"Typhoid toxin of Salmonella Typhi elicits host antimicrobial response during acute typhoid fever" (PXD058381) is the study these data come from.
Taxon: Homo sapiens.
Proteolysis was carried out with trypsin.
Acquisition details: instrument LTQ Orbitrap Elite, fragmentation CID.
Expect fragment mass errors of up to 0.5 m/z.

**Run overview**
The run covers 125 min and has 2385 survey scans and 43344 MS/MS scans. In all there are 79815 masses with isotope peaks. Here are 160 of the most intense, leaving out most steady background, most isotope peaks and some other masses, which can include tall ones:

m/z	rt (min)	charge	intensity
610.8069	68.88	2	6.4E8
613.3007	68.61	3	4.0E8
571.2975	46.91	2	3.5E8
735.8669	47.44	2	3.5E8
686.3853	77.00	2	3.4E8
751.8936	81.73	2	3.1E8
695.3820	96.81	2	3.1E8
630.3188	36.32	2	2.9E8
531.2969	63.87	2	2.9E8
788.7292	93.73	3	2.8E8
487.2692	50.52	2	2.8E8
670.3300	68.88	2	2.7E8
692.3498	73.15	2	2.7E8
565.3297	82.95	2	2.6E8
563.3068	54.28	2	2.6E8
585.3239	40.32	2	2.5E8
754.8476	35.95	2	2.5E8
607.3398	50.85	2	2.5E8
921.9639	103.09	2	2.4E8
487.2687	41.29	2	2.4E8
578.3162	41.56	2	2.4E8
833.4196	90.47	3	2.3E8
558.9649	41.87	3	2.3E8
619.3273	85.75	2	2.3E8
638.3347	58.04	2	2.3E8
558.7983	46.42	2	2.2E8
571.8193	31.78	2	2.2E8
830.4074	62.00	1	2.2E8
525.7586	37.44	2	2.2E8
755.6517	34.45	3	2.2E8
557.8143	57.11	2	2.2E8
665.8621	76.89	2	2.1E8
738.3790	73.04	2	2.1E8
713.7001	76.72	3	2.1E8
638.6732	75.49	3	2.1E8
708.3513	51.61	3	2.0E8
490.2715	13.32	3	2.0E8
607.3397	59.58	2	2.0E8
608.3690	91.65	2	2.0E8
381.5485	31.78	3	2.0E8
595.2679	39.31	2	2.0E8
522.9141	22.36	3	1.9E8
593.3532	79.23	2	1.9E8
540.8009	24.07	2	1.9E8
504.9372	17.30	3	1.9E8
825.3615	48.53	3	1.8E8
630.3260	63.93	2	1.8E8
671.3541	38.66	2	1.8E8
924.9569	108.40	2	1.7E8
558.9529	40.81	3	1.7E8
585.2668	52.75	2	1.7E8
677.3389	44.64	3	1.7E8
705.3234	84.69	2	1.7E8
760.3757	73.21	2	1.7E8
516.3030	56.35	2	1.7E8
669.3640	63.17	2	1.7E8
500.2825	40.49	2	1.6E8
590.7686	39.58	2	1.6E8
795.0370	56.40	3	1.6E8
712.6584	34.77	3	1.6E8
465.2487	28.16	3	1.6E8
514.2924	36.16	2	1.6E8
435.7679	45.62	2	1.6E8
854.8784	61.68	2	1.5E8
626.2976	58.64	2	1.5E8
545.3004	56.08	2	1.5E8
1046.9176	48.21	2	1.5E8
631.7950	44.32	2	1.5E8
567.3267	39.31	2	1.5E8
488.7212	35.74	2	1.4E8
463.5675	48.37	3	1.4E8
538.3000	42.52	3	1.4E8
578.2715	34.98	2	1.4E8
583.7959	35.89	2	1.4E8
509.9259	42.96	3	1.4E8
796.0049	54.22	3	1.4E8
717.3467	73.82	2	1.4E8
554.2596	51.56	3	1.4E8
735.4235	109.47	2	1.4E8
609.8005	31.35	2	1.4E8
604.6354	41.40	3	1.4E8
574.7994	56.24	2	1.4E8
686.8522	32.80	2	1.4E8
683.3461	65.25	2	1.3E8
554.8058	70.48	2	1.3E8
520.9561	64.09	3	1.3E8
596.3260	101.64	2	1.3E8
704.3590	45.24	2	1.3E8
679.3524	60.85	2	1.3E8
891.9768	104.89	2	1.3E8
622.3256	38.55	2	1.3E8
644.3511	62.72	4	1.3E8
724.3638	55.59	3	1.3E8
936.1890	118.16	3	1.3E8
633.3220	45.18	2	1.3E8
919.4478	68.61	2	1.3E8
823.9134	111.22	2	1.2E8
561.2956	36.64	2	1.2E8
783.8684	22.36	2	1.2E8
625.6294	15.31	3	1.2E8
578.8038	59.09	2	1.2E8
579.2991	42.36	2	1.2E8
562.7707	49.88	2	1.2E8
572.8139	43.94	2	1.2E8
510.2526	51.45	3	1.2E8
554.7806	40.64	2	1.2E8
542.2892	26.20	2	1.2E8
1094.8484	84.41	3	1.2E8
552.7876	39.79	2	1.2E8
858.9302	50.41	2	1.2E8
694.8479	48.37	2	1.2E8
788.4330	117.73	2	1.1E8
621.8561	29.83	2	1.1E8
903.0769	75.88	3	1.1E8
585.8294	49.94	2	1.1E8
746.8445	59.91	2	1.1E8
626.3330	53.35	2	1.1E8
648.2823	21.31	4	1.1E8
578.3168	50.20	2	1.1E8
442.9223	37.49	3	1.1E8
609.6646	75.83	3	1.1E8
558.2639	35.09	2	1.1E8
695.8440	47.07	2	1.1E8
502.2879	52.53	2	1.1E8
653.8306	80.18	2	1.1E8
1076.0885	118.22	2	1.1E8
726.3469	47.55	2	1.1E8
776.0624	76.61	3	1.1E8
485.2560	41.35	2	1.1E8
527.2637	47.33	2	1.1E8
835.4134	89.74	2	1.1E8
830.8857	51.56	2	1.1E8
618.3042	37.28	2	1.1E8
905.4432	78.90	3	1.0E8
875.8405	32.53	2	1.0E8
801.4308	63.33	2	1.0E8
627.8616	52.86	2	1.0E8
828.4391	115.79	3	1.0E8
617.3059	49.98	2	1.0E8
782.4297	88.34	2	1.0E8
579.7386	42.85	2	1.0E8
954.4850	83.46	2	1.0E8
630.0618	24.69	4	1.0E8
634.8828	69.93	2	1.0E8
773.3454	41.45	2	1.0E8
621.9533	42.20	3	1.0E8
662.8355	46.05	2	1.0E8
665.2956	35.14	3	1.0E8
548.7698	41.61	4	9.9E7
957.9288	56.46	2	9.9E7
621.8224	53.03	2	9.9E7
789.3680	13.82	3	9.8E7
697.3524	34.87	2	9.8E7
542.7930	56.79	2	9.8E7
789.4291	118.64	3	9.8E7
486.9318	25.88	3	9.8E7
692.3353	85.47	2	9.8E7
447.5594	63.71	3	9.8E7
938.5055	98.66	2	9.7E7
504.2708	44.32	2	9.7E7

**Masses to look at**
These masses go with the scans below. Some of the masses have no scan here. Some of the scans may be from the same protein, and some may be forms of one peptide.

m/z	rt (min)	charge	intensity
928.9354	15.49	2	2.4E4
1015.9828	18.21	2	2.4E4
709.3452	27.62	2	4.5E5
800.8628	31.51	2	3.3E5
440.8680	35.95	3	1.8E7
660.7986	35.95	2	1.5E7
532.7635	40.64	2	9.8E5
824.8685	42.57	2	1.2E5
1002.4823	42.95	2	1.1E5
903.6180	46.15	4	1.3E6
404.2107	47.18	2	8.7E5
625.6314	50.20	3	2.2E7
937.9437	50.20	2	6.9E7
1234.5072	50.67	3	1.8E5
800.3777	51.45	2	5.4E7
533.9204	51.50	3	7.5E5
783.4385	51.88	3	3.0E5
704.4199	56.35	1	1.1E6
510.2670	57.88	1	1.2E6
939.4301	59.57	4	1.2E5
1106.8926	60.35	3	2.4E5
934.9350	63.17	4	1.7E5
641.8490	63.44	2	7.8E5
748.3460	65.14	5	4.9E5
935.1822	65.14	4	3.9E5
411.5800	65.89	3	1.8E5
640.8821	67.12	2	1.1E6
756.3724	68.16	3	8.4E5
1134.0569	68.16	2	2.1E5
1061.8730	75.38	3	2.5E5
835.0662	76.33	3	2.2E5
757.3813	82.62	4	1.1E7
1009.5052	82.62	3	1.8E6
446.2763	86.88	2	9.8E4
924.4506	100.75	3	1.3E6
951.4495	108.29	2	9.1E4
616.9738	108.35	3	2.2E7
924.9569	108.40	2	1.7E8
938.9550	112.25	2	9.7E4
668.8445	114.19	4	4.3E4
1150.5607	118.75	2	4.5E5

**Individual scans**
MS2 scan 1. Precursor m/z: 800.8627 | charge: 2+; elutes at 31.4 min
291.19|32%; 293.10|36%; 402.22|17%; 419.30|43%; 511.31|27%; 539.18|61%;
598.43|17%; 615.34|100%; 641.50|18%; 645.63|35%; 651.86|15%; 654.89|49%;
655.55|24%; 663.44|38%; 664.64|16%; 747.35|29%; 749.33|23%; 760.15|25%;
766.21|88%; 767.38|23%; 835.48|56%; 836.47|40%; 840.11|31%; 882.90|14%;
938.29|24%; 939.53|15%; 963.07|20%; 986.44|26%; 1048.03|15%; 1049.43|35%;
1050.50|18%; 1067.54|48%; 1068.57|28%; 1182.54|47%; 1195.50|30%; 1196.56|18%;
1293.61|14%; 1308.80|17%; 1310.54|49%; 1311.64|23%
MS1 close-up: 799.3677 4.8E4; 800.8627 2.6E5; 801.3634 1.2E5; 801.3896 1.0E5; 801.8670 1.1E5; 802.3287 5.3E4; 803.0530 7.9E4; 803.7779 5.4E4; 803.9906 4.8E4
ID: YEIKEGDC(+47.98)PVQSGK [90%]
Matched peaks:
291.19,y3
293.10,b2
402.22,y4-NH3
419.30,y4
598.43,y11++ or y6-NH3
615.34,y6
654.89,y12++
663.44,b5
664.64,b5 isotope
749.33,y7-NH3
766.21,y7
767.38,y7 isotope
835.48,b7
938.29,y9
986.44,b8
1067.54,y10
1068.57,y10 isotope
1182.54,b10
1195.50,y11
1196.56,y11 isotope
1293.61,b11-NH3
1308.80,y12
1310.54,b11
1311.64,b11 isotope

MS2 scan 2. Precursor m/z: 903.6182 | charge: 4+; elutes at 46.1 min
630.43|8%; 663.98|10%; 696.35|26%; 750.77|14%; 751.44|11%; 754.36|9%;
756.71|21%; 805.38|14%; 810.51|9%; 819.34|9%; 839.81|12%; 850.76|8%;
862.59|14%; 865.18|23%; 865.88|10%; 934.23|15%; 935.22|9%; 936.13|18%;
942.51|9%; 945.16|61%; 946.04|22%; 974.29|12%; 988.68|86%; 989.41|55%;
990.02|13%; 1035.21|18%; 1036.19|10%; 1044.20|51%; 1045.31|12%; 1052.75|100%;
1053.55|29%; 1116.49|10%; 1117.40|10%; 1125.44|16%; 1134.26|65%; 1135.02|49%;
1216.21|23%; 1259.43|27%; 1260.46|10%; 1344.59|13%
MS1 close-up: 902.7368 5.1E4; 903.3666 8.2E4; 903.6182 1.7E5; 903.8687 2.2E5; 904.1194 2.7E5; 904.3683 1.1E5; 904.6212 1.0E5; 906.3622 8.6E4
ID: KC(+57.02)QC(+57.02)DELC(+57.02)SYYQSC(+57.02)C(+57.02)TDYTAEC(+57.02)KPQVTR selected as M+1 [80%]
Matched peaks:
630.43,y15+++
754.36,b11++
839.81,y20+++
865.18,y14++
934.23,b7
935.22,b7 isotope
945.16,y15++
988.68,y16++
1052.75,y17++
1134.26,y18++
1259.43,y20++
1344.59,b10

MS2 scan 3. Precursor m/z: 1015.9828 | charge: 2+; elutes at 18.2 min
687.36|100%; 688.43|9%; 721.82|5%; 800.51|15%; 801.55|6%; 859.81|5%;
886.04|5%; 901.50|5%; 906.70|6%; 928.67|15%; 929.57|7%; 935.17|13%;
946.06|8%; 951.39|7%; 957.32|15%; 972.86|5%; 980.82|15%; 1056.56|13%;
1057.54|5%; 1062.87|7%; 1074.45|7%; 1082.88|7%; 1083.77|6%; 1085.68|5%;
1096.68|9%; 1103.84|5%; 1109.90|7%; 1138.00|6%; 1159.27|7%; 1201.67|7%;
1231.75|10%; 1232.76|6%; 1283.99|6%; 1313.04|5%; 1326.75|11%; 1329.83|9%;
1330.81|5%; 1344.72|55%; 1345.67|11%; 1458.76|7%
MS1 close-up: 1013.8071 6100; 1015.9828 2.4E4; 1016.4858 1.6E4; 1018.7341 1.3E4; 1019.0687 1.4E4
ID: (+27.99)-KATEDEGSEQKIPEATNR [20%] / K(+27.99)ATEDEGSEQKIPEATNR [10%]
Matched peaks (top candidate):
687.36,y6
688.43,y6 isotope
800.51,y7
801.55,y7 isotope
928.67,y8
929.57,y8 isotope
957.32,b9-H2O
1056.56,y9
1057.54,y9 isotope
1085.68,b10-H2O
1231.75,b11
1232.76,b11 isotope
1326.75,b12-H2O
1329.83,y12
1330.81,y12 isotope
1344.72,b12
1345.67,b12 isotope
1458.76,y13

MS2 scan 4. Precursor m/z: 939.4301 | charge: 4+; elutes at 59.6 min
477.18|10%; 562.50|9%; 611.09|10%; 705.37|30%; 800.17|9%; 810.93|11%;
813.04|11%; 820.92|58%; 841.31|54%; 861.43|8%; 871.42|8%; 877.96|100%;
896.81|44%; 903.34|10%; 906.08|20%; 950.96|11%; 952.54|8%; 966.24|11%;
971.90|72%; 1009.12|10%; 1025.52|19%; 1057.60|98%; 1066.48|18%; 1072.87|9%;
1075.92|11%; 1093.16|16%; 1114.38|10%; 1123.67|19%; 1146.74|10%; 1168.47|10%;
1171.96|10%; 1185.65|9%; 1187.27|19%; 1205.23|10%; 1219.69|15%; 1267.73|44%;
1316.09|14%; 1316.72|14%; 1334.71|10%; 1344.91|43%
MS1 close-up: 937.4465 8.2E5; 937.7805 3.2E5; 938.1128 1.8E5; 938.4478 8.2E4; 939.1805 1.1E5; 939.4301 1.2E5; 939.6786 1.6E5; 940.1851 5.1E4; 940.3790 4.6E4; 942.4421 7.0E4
ID: DHSHGPPLPQGPPPLLPM(+15.99)SC(+57.02)SSC(+57.02)QHATFGTN(+0.98)GAQR selected as M+1 [25%]
Matched peaks:
477.18,b4
562.50,b11++
611.09,b12++
705.37,y19+++
820.92,b16++
841.31,b8
877.96,y24+++
896.81,y25+++
952.54,y9
971.90,y27+++
1009.12,y18++
1057.60,y19++
1066.48,b10 or b20++
1114.38,y20++
1123.67,b11
1267.73,y23++
1316.09,y24++
1344.91,y25++

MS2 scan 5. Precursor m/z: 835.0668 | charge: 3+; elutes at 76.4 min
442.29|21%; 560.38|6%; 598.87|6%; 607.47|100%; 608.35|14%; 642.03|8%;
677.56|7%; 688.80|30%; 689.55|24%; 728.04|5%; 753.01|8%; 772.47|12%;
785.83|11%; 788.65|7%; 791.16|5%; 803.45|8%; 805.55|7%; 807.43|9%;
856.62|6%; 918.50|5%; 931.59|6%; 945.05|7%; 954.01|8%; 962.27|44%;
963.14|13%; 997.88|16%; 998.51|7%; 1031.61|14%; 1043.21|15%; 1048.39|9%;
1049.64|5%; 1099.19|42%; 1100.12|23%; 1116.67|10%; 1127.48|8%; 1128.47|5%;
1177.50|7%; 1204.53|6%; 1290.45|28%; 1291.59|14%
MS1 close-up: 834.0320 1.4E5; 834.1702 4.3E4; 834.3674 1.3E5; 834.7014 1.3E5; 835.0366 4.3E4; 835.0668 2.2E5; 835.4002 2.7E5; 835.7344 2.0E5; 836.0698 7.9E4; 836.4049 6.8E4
ID: IASFSQNC(+47.98)DIYPGKDFVQPPTK [35%]
Matched peaks:
442.29,y4
607.47,y11++
688.80,y12++
931.59,y8
1031.61,b18++
1043.21,y18++
1116.67,y10 or y19++
1127.48,b10
1290.45,b11
1291.59,b11 isotope

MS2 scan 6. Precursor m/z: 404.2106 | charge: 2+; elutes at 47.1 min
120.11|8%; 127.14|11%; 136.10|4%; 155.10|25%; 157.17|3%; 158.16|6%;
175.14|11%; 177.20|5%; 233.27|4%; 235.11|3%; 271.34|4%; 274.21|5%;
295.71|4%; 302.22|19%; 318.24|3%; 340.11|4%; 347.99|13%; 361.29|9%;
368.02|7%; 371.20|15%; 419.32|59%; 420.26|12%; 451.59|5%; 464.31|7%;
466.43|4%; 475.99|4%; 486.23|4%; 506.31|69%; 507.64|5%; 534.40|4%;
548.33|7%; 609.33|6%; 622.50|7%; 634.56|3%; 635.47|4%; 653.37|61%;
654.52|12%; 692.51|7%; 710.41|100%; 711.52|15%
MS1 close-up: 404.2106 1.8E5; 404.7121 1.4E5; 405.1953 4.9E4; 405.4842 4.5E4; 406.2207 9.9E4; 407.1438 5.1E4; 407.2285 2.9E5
ID: PGFSPFR [99%]
Matched peaks:
120.11,immonium F
127.14,a2
155.10,b2
157.17,y1-H2O
158.16,y1-NH3
175.14,y1
274.21,a3
302.22,b3
361.29,a4
371.20,b4-H2O
419.32,y3
420.26,y3 isotope
486.23,b5
506.31,y4
653.37,y5
654.52,y5 isotope
710.41,y6
711.52,y6 isotope

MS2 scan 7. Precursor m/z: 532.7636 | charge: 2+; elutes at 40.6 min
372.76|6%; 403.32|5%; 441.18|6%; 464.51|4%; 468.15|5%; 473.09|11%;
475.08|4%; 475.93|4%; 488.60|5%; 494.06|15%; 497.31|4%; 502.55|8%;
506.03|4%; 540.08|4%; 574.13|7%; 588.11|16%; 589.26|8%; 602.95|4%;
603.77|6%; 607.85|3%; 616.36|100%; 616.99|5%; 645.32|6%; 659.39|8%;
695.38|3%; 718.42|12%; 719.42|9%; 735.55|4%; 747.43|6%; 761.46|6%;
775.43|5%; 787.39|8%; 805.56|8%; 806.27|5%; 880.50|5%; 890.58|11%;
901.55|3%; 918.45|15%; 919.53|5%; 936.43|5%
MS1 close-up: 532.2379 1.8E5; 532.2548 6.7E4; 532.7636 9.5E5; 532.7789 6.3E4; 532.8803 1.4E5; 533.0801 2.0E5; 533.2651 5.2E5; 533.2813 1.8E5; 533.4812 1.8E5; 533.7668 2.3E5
ID: (+27.99)-RPC(+57.02)FESLK [80%]
Matched peaks:
718.42,b5
787.39,b6-H2O
805.56,b6
880.50,y7
890.58,a7
901.55,b7-NH3
918.45,b7
919.53,b7 isotope

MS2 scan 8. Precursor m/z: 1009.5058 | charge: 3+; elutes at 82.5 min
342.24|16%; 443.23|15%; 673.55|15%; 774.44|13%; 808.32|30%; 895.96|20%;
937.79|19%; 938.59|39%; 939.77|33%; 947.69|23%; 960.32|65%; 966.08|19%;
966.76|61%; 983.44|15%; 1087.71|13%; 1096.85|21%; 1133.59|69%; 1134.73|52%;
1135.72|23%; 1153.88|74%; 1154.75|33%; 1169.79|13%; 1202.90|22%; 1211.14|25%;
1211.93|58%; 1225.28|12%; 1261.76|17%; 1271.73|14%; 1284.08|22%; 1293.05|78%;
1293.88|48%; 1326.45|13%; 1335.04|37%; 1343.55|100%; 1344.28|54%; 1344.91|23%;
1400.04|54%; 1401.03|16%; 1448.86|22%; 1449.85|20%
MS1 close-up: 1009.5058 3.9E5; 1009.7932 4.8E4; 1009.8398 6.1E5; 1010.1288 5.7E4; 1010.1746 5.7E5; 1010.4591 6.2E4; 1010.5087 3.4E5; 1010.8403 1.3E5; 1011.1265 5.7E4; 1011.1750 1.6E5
ID: MPITYDNGFLFIHTDKPVYTPDQSVK [99%]
Matched peaks:
342.24,b3
443.23,b4
673.55,y6
774.44,y7
808.32,y14++
895.96,y23+++
937.79,y16++ or y8
947.69,b16++
966.08,y25+++
1087.71,y19-H2O++
1096.85,y19++
1133.59,y10
1134.73,y10 isotope
1153.88,y20++
1211.14,y21++
1261.76,y11
1293.05,y22++
1343.55,y23++
1400.04,y24++

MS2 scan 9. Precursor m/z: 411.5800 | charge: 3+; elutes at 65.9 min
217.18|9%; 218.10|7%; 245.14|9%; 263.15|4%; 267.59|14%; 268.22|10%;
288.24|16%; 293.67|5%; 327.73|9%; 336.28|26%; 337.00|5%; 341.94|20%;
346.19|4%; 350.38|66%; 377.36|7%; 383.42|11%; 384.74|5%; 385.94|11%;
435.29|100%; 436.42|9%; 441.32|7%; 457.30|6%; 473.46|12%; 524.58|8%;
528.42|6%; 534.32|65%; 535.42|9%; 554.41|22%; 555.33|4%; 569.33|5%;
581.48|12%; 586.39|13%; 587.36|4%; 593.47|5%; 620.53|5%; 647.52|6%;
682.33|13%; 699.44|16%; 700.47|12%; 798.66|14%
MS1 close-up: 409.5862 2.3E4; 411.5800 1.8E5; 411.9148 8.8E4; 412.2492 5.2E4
ID: ANRPFLVFIR [99%]
Matched peaks:
288.24,y2
293.67,b5++
350.38,b6++
435.29,y3
436.42,y3 isotope
473.46,b8++
524.58,y8++
534.32,y4
535.42,y4 isotope
569.33,b5-NH3
581.48,y9++
586.39,b5
587.36,b5 isotope
647.52,y5
699.44,b6

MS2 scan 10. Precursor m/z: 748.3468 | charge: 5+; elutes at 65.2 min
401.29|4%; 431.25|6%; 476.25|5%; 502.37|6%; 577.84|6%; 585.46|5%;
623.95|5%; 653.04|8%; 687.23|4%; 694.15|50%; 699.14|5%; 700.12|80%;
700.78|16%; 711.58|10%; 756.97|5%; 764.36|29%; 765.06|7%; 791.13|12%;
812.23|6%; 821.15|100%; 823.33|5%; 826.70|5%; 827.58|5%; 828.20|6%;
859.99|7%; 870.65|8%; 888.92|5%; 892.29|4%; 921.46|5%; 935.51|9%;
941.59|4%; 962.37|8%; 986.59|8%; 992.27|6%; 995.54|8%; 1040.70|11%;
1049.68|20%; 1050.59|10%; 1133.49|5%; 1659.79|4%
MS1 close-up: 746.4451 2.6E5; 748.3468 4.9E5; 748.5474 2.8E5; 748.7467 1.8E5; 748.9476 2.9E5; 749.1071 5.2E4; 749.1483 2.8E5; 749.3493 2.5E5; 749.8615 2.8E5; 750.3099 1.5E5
ID: DHSHGPPLPQGPPPLLPMSC(+57.02)SSC(+57.02)QHATFGTN(+0.98)GAQR [85%]
Matched peaks:
431.25,y4
653.04,b19+++
687.23,y7-NH3
694.15,y19-H2O+++
700.12,y19+++
764.36,b15++ or b22+++
821.15,b16++
823.33,b8-H2O
1040.70,y19-H2O++
1049.68,y19++ or b20-H2O++

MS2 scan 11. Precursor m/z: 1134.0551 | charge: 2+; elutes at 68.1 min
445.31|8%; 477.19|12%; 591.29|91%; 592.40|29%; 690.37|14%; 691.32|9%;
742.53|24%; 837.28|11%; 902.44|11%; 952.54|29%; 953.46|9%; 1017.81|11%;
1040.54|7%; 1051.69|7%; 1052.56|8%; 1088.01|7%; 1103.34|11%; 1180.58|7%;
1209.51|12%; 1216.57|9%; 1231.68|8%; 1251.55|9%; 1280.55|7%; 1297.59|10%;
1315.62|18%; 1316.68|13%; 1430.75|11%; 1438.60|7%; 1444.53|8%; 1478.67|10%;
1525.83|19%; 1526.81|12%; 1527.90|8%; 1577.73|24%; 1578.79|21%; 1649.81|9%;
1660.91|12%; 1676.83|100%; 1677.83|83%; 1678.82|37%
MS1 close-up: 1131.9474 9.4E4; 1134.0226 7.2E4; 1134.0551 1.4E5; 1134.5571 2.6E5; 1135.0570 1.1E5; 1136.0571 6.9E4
ID: KLGQSLDC(+57.02)NAEVYVVPW(+31.99)EK [85%]
Matched peaks:
477.19,y3-NH3
591.29,y4
592.40,y4 isotope
690.37,y5
742.53,b7
902.44,b8
952.54,y7
953.46,y7 isotope
1051.69,y8
1180.58,y9
1216.57,b11
1251.55,y10
1297.59,b12-H2O
1315.62,b12
1316.68,b12 isotope
1478.67,b13
1525.83,y12
1526.81,y12 isotope
1577.73,b14
1578.79,b14 isotope
1676.83,b15
1677.83,b15 isotope

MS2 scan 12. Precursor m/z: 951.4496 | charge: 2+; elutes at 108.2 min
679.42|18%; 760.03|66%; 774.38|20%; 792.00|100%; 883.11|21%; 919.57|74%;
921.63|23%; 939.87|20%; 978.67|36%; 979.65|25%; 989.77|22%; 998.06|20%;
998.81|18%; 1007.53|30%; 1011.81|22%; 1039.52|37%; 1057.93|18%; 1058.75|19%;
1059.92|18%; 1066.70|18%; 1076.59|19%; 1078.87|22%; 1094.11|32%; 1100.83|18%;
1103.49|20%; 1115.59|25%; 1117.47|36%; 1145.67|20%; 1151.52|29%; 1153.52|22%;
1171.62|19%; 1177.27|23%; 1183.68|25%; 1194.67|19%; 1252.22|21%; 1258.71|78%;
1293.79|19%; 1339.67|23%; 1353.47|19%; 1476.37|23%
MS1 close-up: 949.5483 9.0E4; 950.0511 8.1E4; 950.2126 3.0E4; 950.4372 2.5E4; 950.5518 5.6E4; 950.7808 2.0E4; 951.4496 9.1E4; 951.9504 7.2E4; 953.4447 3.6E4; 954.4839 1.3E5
ID: (+27.99)-SGFPQVSM(+15.99)FFTHTFPK [20%] / S(+27.99)GFPQVSM(+15.99)FFTHTFPK [10%]
Matched peaks (top candidate):
679.42,y11++
792.00,y13++
1007.53,b9-H2O or y8-NH3
1153.52,y9-H2O
1171.62,y9
1258.71,y10
1339.67,y11-H2O

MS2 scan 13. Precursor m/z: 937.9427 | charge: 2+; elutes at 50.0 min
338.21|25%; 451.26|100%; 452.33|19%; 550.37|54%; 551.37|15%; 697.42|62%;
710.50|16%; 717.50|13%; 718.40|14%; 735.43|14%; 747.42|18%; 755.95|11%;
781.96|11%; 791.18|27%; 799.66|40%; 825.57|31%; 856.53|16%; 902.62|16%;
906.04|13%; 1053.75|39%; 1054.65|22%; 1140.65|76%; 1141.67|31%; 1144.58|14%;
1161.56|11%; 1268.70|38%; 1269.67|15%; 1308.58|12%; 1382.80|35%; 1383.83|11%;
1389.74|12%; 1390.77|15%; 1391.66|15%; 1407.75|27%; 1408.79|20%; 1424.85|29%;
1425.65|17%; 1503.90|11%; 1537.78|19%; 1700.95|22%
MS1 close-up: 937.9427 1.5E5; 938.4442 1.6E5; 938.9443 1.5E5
ID: YNSQNQSNNQFVLYR [99%]
Matched peaks:
338.21,y2
451.26,y3
452.33,y3 isotope
550.37,y4
551.37,y4 isotope
697.42,y5
717.50,b6-H2O
718.40,b6-NH3
735.43,b6
755.95,y12++
799.66,y13++
825.57,y6
856.53,y14++
1053.75,y8
1054.65,y8 isotope
1140.65,y9
1141.67,y9 isotope
1161.56,b10-NH3
1268.70,y10
1269.67,y10 isotope
1308.58,b11-NH3
1382.80,y11
1383.83,y11 isotope
1407.75,b12-NH3
1408.79,b12-NH3 isotope
1537.78,b13
1700.95,b14

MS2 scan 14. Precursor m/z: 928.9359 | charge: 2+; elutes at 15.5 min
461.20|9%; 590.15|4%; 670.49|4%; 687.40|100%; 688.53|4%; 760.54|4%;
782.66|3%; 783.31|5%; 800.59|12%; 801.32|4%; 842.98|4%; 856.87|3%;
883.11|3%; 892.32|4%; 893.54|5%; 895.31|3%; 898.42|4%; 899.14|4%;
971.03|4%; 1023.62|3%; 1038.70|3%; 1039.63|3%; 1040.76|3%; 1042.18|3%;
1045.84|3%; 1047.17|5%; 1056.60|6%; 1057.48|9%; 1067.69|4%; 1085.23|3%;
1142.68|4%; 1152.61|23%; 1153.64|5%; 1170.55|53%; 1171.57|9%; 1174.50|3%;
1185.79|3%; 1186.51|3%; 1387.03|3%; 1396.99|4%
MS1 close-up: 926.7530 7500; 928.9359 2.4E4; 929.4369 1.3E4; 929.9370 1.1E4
ID: ATED(-18.01)EGSEQKIPEATNR [20%] / ATEDEGS(-18.01)EQKIPEATNR [10%]
Matched peaks (top candidate):
461.20,y4
687.40,y6
688.53,y6 isotope
783.31,b8-H2O
800.59,y7
801.32,b8
842.98,y15++
893.54,y16++
1038.70,y9-H2O
1056.60,y9
1057.48,b10
1152.61,b11-H2O
1170.55,b11
1171.57,b11 isotope
1185.79,y10

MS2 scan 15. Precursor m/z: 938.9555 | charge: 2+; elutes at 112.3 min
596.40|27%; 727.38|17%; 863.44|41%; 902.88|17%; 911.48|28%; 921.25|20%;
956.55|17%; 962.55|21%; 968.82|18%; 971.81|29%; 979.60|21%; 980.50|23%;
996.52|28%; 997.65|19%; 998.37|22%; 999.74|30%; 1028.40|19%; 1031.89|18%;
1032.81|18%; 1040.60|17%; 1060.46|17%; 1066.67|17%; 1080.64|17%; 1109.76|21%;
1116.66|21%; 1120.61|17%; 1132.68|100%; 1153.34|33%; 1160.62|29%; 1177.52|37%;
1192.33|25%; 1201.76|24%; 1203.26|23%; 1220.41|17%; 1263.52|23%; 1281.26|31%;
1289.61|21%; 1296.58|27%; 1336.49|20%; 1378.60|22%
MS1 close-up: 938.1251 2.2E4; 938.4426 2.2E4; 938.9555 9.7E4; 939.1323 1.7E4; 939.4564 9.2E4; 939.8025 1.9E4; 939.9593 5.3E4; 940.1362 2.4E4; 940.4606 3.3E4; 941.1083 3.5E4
ID: EQLQDMGLVDLFS(+27.99)PEK [35%]
Matched peaks:
596.40,b5-H2O
727.38,b6-H2O
863.44,y7
962.55,y8
996.52,b9-H2O
997.65,b9-H2O isotope
1132.68,y10
1263.52,y11
1378.60,y12

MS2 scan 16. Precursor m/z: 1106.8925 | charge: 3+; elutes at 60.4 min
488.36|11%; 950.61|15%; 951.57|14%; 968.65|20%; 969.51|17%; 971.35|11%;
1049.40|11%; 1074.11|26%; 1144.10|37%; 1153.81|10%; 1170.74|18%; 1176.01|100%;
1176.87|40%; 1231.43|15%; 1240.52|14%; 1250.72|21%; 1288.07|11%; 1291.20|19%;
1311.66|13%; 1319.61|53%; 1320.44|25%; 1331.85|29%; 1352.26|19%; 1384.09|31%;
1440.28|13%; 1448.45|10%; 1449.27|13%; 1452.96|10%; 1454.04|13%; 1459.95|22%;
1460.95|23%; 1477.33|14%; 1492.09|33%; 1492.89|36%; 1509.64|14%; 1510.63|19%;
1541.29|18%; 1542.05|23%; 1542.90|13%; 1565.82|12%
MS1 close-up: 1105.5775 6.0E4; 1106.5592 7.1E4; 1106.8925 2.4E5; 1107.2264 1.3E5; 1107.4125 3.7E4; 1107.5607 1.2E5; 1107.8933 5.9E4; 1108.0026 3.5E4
ID: VHVSEEGTEPEAM(+15.99)LQVLGPKPALPAGTEDTAK selected as M+1 [85%] / VHVSEEGTEPEAM(+15.99)LQ(+0.98)VLGPKPALPAGTEDTAK [5%]
Matched peaks (top candidate):
968.65,b9
1170.74,y12
1176.01,y23++
1240.52,y24++
1319.61,y26++
1384.09,y27++
1448.45,y28++
1452.96,y15
1492.09,y29++
1541.29,y30++
1565.82,y16

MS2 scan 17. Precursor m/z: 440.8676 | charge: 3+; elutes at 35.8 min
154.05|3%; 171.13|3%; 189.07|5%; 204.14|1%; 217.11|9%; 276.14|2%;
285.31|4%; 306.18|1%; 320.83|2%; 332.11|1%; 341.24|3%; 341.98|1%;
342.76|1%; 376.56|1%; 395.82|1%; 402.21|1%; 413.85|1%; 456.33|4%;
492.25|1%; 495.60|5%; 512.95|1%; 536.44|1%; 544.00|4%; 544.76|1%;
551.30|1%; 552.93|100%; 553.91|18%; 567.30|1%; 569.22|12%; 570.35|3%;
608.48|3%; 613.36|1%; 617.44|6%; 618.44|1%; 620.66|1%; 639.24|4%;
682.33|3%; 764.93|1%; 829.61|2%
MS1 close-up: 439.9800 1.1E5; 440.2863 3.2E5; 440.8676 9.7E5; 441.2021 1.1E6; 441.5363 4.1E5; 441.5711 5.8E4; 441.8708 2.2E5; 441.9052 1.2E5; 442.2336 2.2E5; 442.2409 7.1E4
ID: SEDC(+57.02)FILDHGK [99%]
Matched peaks:
171.13,y3++
189.07,a2
217.11,b2
285.31,y5++
341.24,y3
456.33,y4
495.60,y8++
544.00,y9-H2O++
552.93,y9++
569.22,y5
570.35,y5 isotope
608.48,y10-H2O++
617.44,y10++
639.24,b5
682.33,y6

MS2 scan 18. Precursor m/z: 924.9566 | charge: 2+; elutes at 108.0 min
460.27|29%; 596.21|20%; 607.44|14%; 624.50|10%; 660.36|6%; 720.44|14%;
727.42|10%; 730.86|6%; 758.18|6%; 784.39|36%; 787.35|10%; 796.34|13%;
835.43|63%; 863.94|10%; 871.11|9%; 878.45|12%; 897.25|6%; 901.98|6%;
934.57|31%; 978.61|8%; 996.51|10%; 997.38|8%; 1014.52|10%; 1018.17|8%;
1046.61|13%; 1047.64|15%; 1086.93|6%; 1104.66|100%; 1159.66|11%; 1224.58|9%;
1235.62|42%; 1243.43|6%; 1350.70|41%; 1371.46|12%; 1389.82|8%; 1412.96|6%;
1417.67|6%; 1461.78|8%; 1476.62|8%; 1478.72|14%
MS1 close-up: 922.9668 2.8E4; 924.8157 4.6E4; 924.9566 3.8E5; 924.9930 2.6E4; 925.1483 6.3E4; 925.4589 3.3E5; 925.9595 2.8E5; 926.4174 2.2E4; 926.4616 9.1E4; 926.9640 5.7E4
ID: EQLQDMGLVDLFSPEK [99%]
Matched peaks:
460.27,y4
596.21,b5-H2O
607.44,y5
720.44,y6
727.42,b6-H2O
730.86,y13-H2O++
784.39,b7-H2O
796.34,y14++
835.43,y7
934.57,y8
996.51,b9-H2O
1014.52,b9
1047.64,y9
1104.66,y10
1224.58,b11-H2O
1235.62,y11
1350.70,y12
1389.82,b12
1461.78,y13-NH3
1476.62,b13
1478.72,y13

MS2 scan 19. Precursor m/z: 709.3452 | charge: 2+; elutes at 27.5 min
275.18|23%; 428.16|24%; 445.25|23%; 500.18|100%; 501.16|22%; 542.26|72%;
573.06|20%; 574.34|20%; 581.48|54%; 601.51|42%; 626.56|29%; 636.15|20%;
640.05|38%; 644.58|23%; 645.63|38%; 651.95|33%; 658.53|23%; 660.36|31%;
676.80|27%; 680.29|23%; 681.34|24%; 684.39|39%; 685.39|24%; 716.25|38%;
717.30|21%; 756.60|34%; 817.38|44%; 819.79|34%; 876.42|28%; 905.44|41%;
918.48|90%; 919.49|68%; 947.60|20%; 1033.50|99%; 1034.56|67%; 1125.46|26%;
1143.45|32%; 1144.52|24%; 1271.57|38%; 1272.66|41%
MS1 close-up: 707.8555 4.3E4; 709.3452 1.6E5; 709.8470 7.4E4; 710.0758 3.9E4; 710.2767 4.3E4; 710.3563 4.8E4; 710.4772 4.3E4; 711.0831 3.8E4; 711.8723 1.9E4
ID: C(+39.99)LKDTDC(+57.02)PGIKK [75%]
Matched peaks:
275.18,y2
445.25,y4
500.18,b4
501.16,b4 isotope
542.26,y5
581.48,y10++
716.25,b6
717.30,b6 isotope
817.38,y7
876.42,b7
918.48,y8
919.49,y8 isotope
1033.50,y9
1034.56,y9 isotope
1125.46,b10-H2O
1143.45,b10
1271.57,b11

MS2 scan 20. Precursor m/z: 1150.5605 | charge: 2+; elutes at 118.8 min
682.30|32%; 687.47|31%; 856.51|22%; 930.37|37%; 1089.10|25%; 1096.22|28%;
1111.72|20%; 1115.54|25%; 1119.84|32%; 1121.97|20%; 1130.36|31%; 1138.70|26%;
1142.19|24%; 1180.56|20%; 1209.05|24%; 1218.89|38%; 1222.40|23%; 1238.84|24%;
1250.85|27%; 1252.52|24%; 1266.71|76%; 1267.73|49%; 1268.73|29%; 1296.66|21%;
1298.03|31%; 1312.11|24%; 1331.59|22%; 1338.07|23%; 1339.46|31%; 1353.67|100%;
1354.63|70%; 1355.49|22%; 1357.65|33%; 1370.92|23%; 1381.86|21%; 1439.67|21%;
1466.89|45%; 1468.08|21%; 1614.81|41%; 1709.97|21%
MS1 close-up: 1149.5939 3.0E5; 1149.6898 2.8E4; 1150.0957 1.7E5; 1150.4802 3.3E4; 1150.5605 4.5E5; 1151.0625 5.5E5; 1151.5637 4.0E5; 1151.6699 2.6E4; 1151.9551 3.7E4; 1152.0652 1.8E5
ID: NDNDN(+0.98)IFLSPLSISTAFAMTK [35%] / NDN(+0.98)DNIFLSPLSISTAFAMTK [30%] / N(+0.98)DNDNIFLSPLSISTAFAMTK [15%]
Matched peaks (top candidate):
687.47,b6
856.51,y8
930.37,b8-NH3
1266.71,y12
1267.73,y12 isotope
1331.59,b12
1353.67,y13
1354.63,y13 isotope
1466.89,y14
1468.08,y14 isotope
1614.81,b15-H2O
1709.97,y16-NH3

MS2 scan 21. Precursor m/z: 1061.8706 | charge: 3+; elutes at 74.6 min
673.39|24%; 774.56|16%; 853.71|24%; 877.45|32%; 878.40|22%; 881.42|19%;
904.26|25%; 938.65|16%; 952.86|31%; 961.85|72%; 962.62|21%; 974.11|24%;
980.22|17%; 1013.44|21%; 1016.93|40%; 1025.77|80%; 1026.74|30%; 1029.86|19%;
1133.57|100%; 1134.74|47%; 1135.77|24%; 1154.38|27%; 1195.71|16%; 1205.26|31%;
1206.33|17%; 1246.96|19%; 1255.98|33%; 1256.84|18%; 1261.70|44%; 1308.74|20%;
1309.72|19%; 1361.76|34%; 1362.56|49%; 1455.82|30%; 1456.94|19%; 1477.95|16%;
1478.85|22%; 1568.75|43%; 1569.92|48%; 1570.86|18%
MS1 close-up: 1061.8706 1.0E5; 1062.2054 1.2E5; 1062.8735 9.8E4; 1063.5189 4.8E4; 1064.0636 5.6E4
ID: RMPITYDNGFLFIHTDKPVYTPDQSVK selected as M+1 [75%] / RMPITYDN(+0.98)GFLFIHTDKPVYTPDQSVK [10%]
Matched peaks (top candidate):
673.39,y6
774.56,y7
853.71,b14++
877.45,b7
878.40,b7 isotope
904.26,b15++
961.85,b16++
980.22,b25+++
1025.77,b17++
1133.57,y10
1134.74,y10 isotope
1195.71,b10
1205.26,b20++
1255.98,b21++
1261.70,y11
1308.74,b11
1309.72,b11 isotope
1361.76,b23++
1455.82,b12
1456.94,b12 isotope
1568.75,b13
1569.92,b13 isotope

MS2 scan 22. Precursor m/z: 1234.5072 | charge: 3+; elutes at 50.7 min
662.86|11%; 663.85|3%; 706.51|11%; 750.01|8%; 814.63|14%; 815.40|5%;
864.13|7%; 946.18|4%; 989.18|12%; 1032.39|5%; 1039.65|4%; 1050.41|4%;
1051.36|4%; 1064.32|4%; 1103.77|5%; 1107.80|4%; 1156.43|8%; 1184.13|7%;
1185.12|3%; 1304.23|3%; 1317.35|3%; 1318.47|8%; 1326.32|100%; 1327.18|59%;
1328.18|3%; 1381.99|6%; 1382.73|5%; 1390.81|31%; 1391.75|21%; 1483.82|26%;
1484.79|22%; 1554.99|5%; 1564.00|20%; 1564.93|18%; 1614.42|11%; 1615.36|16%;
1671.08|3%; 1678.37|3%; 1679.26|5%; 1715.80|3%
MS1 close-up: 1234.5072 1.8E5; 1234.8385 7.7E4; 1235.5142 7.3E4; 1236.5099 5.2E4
ID: GC(+57.02)QQTC(+57.02)WEPTSC(+57.02)QTSYVESSPC(+57.02)QTSC(+57.02)YRPR selected as M+1 [85%]
Matched peaks:
662.86,y10++
706.51,y11++
750.01,y12++
814.63,y13++
864.13,y14++
989.18,y16++
1032.39,b8-H2O
1039.65,y17++
1050.41,b8
1103.77,y18++
1318.47,b11-NH3
1326.32,y22++
1390.81,y23++
1483.82,y24++
1564.00,y25++
1614.42,y26++
1678.37,y27++

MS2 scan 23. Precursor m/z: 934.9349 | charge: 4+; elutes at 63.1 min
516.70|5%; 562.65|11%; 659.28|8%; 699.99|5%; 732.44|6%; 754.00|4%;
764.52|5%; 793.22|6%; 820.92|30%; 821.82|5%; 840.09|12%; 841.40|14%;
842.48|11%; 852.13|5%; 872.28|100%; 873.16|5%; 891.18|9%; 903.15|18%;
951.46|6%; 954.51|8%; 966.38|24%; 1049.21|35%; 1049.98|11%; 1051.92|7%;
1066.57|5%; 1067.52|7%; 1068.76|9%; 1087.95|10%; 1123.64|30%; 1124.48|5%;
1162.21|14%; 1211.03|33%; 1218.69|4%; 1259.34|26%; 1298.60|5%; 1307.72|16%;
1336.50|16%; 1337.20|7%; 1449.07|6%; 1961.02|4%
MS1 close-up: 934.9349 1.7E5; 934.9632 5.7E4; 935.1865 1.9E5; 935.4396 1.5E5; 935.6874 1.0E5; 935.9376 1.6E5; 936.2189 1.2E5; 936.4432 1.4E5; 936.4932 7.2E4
ID: DHSHGPPLPQGPPPLLPMSC(+57.02)SSC(+57.02)QHATFGTNGAQR [90%]
Matched peaks:
562.65,b11++
659.28,b13++
764.52,b15++
820.92,b16++
840.09,y23+++
841.40,b8
872.28,y24+++
891.18,y25+++ or y16++
951.46,y9
966.38,y27+++
1049.21,y19++
1066.57,b10
1068.76,y30+++
1087.95,y31+++
1123.64,b11
1124.48,b11 isotope
1162.21,y21++
1211.03,y22++
1259.34,y23++
1298.60,y24-H2O++
1307.72,y24++
1336.50,y25++
1449.07,y27++

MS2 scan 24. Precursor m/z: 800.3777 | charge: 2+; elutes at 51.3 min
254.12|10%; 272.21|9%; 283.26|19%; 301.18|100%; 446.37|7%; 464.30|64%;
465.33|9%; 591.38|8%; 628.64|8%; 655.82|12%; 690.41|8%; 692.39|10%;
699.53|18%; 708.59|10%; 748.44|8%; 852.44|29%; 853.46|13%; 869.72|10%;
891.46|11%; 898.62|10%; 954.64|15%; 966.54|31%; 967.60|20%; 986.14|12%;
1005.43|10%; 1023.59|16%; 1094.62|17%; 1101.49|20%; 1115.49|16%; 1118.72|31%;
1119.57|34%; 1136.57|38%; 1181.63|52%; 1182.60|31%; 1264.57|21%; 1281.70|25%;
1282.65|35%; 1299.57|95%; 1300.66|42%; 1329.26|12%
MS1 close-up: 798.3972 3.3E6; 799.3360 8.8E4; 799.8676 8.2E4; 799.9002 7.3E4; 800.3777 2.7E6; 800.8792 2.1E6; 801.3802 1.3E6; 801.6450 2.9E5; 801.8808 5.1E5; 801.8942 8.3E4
ID: IASFSQNC(+57.02)DIYPGK [99%]
Matched peaks:
254.12,b3-H2O
272.21,b3
283.26,y3-H2O
301.18,y3
446.37,y4-H2O
464.30,y4
465.33,y4 isotope
591.38,y10++
655.82,y11-H2O++
692.39,y6
699.53,y12-H2O++
708.59,y12++
748.44,b7
852.44,y7
853.46,y7 isotope
891.46,b8-NH3
966.54,y8
967.60,y8 isotope
1005.43,b9-H2O
1023.59,b9
1094.62,y9
1119.57,b10-NH3
1136.57,b10
1181.63,y10
1182.60,y10 isotope
1281.70,b11-H2O
1299.57,b11
1300.66,b11 isotope

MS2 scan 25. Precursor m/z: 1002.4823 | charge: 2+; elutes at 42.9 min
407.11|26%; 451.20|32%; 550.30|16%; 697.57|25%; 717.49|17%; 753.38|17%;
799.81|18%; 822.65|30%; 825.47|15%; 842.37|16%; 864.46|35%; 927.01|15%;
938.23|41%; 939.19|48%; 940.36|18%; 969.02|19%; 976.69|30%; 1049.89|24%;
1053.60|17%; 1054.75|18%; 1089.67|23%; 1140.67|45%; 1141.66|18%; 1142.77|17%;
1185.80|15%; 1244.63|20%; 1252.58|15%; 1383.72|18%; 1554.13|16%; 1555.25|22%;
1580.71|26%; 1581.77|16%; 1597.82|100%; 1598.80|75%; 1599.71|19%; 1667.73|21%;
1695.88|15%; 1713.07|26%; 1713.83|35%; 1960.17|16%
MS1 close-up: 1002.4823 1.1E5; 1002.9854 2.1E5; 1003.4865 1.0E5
Compared with scan 13, the neutral mass is about 129.08 Da heavier. Recurring here: that scan's y3, y4, y5, y6, y8, y9 and y13++. Shifted by that mass: that scan's b6 to 864.46 (b7 here).
ID: KYNSQNQ(+0.98)SNNQFVLYR [60%] / KYNSQN(+0.98)QSNNQFVLYR [10%] / KYN(+0.98)SQNQSNNQFVLYR [10%] / KYNSQNQSN(+0.98)NQFVLYR [5%]
Matched peaks (top candidate):
451.20,y3
550.30,y4
697.57,y5
717.49,b6-H2O
799.81,y13++
825.47,y6
864.46,b7
938.23,y15++
1053.60,y8
1140.67,y9
1141.66,y9 isotope
1252.58,y10-NH3
1383.72,y11
1580.71,y13-H2O
1581.77,y13-H2O isotope
1598.80,y13
1599.71,y13 isotope
1695.88,y14-NH3
1713.07,y14

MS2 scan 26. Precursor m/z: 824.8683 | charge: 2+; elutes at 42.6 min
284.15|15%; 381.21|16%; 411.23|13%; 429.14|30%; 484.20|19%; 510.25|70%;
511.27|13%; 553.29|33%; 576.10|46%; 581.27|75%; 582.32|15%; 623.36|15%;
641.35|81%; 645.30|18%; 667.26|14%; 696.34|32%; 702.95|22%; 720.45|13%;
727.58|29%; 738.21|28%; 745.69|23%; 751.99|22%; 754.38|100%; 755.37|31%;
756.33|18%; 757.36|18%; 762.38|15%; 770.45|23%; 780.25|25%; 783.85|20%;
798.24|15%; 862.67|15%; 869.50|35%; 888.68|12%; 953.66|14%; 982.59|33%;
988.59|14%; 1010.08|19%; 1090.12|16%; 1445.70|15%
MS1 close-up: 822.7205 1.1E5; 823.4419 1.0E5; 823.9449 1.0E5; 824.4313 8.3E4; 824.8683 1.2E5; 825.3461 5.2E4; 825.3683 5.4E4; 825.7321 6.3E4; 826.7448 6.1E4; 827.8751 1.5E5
ID: (+27.99)-SEDC(+57.02)FILDHGKDGK [80%] / S(+27.99)EDC(+57.02)FILDHGKDGK [5%]
Matched peaks (top candidate):
623.36,y6-H2O
641.35,y6
645.30,y11++
667.26,b5
702.95,y12++
751.99,b13++
756.33,y7
762.38,b6-H2O
780.25,b6
869.50,y8
982.59,y9
1445.70,b12

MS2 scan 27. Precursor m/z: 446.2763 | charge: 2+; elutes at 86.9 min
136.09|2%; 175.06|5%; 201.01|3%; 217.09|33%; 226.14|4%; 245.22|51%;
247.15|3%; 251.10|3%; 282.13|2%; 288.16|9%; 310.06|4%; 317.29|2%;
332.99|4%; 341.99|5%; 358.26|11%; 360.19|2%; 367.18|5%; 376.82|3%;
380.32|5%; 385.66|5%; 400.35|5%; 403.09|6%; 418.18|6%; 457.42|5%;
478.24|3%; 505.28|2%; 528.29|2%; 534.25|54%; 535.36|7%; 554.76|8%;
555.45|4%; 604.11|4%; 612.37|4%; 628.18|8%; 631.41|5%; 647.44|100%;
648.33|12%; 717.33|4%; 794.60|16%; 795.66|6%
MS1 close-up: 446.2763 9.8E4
Compared with scan 9, the neutral mass is about 341.18 Da lighter. Shared peaks include that scan's y2, y4 and y5. Shifted by that mass: scan 9's b5 to 245.22 (b2 here), b6 to 358.26 (b3 here).
ID: PFLVFIR [99%]
Matched peaks:
175.06,y1
217.09,a2
245.22,b2
288.16,y2
358.26,b3
418.18,y3-NH3
457.42,b4
534.25,y4
535.36,y4 isotope
647.44,y5
648.33,y5 isotope
717.33,b6
794.60,y6
795.66,y6 isotope

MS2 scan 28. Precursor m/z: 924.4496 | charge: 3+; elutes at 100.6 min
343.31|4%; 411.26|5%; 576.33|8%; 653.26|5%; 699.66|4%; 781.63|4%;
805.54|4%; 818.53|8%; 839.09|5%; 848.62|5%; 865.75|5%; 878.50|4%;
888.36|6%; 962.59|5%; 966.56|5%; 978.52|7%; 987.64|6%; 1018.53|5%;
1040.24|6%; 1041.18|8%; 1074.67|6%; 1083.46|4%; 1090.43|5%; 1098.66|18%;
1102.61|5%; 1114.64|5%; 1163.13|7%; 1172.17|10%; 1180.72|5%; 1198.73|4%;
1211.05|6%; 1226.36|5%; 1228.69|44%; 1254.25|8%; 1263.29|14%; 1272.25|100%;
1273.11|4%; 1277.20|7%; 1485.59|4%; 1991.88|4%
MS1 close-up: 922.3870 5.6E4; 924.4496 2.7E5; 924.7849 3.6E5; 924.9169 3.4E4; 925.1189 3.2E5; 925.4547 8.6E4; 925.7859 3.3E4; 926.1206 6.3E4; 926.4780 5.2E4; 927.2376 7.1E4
ID: FATTFYQHLADSKNDNDNIFLSPL [90%]
Matched peaks:
411.26,y4-H2O
576.33,y5
818.53,y21+++
848.62,b22+++
888.36,y16++
978.52,b8-H2O
1098.66,b19++
1102.61,y19++
1163.13,b20-H2O++
1172.17,b20++
1180.72,b10
1228.69,b21++
1263.29,b22-H2O++
1272.25,b22++
1277.20,y22++

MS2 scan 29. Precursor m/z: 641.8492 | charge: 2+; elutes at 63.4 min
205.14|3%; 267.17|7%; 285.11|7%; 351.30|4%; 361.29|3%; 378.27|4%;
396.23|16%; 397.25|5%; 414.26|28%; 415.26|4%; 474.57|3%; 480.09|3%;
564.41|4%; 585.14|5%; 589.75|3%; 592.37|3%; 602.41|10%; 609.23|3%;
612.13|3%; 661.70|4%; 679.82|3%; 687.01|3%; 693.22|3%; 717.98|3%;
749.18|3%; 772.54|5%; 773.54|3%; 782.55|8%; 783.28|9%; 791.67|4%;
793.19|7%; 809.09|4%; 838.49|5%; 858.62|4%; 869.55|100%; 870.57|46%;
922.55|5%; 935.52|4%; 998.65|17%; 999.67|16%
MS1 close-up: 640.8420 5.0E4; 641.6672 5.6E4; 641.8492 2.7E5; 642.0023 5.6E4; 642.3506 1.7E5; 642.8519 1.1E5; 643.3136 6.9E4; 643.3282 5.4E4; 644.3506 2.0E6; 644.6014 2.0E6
ID: (+27.99)-AGKEPGLQIWR [85%]
Matched peaks:
267.17,b3-H2O
285.11,b3
361.29,y2
396.23,b4-H2O
414.26,b4
415.26,b4 isotope
592.37,y10++
602.41,y4
772.54,y6
773.54,y6 isotope
869.55,y7
870.57,y7 isotope
922.55,b9
998.65,y8

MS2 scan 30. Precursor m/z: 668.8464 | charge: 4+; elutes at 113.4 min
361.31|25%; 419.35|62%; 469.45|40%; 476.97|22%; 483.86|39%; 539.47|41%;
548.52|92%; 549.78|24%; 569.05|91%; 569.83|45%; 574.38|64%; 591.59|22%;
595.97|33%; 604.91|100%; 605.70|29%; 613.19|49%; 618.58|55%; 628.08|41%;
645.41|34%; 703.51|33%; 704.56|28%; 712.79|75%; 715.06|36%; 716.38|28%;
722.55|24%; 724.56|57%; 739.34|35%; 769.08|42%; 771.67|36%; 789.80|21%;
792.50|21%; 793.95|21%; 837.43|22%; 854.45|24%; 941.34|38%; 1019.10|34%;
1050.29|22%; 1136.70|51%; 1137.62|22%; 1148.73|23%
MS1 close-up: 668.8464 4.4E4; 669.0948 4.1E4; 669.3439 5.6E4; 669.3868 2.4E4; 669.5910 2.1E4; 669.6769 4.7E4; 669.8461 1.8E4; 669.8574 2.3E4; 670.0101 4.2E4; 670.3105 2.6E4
ID: LKHELTDEELQSLFT(-18.01)NFANVVDK [55%] / LKHELTDEELQS(-18.01)LFTNFANVVDK [20%] / LKHELTDEE(-18.01)LQSLFTNFANVVDK [5%]
Matched peaks (top candidate):
361.31,y3
419.35,b7++
483.86,b8++
548.52,b9++
569.05,y10++
574.38,y5
604.91,b10++
628.08,b16+++
645.41,y6
712.79,b12++
722.55,b6
769.08,b13++
771.67,b20+++
789.80,y14++
792.50,y7
837.43,b7
941.34,b16++
1050.29,b18++
1136.70,y10
1137.62,y10 isotope

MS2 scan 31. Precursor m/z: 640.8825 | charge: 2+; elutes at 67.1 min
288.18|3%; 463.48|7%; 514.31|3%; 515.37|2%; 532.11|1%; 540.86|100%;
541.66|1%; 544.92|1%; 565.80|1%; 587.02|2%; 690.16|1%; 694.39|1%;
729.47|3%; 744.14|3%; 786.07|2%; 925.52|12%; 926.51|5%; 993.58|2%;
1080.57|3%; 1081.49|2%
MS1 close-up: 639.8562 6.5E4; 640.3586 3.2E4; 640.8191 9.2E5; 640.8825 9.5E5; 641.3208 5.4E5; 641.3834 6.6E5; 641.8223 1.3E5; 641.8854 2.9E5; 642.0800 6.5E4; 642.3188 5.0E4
ID: (+27.99)-TLLPVSKPEIR [35%]
Matched peaks:
288.18,y2
463.48,y8++
514.31,y4
729.47,y6
925.52,y8
926.51,y8 isotope
993.58,b9

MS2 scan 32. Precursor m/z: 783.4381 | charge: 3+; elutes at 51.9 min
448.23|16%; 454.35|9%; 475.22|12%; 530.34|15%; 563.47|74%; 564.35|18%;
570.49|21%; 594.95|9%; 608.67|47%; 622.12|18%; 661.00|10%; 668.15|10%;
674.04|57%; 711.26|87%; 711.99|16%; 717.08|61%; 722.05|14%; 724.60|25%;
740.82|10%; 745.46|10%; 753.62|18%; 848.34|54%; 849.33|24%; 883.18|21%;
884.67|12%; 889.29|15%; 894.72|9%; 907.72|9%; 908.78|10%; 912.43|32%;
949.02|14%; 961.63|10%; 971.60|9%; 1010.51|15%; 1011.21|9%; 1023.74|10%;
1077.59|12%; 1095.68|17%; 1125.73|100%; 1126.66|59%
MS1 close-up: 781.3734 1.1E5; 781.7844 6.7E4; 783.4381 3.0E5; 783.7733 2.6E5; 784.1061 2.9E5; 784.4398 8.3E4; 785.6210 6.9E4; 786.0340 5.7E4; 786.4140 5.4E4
ID: AQ(+0.98)EPVKGPVSTKPGSC(+57.02)PIILIR [60%]
Matched peaks:
563.47,y10++
608.67,y17+++
661.00,b13++
674.04,y19+++
717.08,y20+++
724.60,y6
848.34,y16++
884.67,y7
912.43,y17++
961.63,y18++
971.60,y8
1077.59,b11-H2O
1095.68,b11
1125.73,y10
1126.66,y10 isotope

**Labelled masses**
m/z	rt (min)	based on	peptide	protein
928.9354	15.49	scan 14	ATED(-18.01)EGSEQKIPEATNR (only a guess)	SERPINC1, if the peptide is right
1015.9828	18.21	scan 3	(+27.99)-KATEDEGSEQKIPEATNR (only a guess)	SERPINC1, if the peptide is right
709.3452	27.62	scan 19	C(+39.99)LKDTDC(+57.02)PGIKK (uncertain)	PI3, if the peptide is right
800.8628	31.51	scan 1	YEIKEGDC(+47.98)PVQSGK	KNG1
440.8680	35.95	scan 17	SEDC(+57.02)FILDHGK	GSN
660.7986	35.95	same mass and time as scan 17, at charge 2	SEDC(+57.02)FILDHGK	GSN
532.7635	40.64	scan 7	(+27.99)-RPC(+57.02)FESLK (uncertain)	AFM, if the peptide is right
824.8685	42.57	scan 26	(+27.99)-SEDC(+57.02)FILDHGKDGK (site uncertain)	GSN
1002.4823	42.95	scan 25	KYNSQNQ(+0.98)SNNQFVLYR (site uncertain)	KNG1
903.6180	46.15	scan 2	KC(+57.02)QC(+57.02)DELC(+57.02)SYYQSC(+57.02)C(+57.02)TDYTAEC(+57.02)KPQVTR selected as M+1 (uncertain)	VTN, if the peptide is right
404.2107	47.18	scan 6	PGFSPFR	KNG1
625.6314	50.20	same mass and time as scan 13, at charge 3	YNSQNQSNNQFVLYR	KNG1
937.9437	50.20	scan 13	YNSQNQSNNQFVLYR	KNG1
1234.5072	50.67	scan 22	GC(+57.02)QQTC(+57.02)WEPTSC(+57.02)QTSYVESSPC(+57.02)QTSC(+57.02)YRPR selected as M+1	KRTAP13-1 (or a close relative), a contaminant
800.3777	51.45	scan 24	IASFSQNC(+57.02)DIYPGK	KNG1
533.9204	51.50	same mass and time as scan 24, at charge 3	IASFSQNC(+57.02)DIYPGK	KNG1
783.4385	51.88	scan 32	AQ(+0.98)EPVKGPVSTKPGSC(+57.02)PIILIR (uncertain)	PI3, if the peptide is right
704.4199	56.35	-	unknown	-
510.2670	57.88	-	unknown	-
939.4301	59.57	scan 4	DHSHGPPLPQGPPPLLPM(+15.99)SC(+57.02)SSC(+57.02)QHATFGTN(+0.98)GAQR selected as M+1 (only a guess)	HRG, if the peptide is right
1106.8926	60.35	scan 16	VHVSEEGTEPEAM(+15.99)LQVLGPKPALPAGTEDTAK selected as M+1	GSN
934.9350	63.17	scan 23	DHSHGPPLPQGPPPLLPMSC(+57.02)SSC(+57.02)QHATFGTNGAQR	HRG
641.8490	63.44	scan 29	(+27.99)-AGKEPGLQIWR	GSN
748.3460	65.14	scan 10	DHSHGPPLPQGPPPLLPMSC(+57.02)SSC(+57.02)QHATFGTN(+0.98)GAQR	HRG
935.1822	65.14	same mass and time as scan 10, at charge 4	DHSHGPPLPQGPPPLLPMSC(+57.02)SSC(+57.02)QHATFGTN(+0.98)GAQR	HRG
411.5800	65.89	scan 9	ANRPFLVFIR	SERPINC1
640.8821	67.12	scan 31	(+27.99)-TLLPVSKPEIR (only a guess)	C5, if the peptide is right
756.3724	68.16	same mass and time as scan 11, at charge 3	KLGQSLDC(+57.02)NAEVYVVPW(+31.99)EK	KNG1
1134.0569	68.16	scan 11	KLGQSLDC(+57.02)NAEVYVVPW(+31.99)EK	KNG1
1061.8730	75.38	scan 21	RMPITYDNGFLFIHTDKPVYTPDQSVK selected as M+1 (modification uncertain)	C5
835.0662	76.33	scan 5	IASFSQNC(+47.98)DIYPGKDFVQPPTK (only a guess)	KNG1, if the peptide is right
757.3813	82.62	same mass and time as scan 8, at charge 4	MPITYDNGFLFIHTDKPVYTPDQSVK	C5
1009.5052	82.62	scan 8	MPITYDNGFLFIHTDKPVYTPDQSVK	C5
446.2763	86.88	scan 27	PFLVFIR	SERPINC1
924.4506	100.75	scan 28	FATTFYQHLADSKNDNDNIFLSPL	SERPINC1
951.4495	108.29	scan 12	(+27.99)-SGFPQVSM(+15.99)FFTHTFPK (only a guess)	HRG, if the peptide is right
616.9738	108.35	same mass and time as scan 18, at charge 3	EQLQDMGLVDLFSPEK	SERPINC1
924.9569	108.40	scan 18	EQLQDMGLVDLFSPEK	SERPINC1
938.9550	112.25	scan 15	EQLQDMGLVDLFS(+27.99)PEK (only a guess)	SERPINC1, if the peptide is right
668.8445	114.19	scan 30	LKHELTDEELQSLFT(-18.01)NFANVVDK (uncertain)	AFM, if the peptide is right
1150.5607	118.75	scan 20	NDNDN(+0.98)IFLSPLSISTAFAMTK (only a guess)	SERPINC1, if the peptide is right

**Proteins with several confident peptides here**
- Scans 1, 6, 11, 13, 24 and 25: 6 peptides of Kininogen-1 (KNG1, P01042). These scans cover residues 43-58, 76-89, 241-254, 344-362 and 383-389 of its 644 residues. Scan 5 may belong here too.
- Scans 8 and 21: 2 peptides of Complement C5 (C5, P01031). These scans cover residues 116-142 of its 1676 residues. Scan 31 may belong here too.
- Scans 9, 18, 27 and 28: 4 peptides of Antithrombin-III (SERPINC1, P01008). These scans cover residues 90-113, 365-380 and 436-445 of its 464 residues. Scans 3, 14, 15 and 20 may belong here too.
- Scans 16, 17, 26 and 29: 4 peptides of Gelsolin (GSN, P06396). These scans cover residues 62-72, 258-289 and 328-341 of its 782 residues.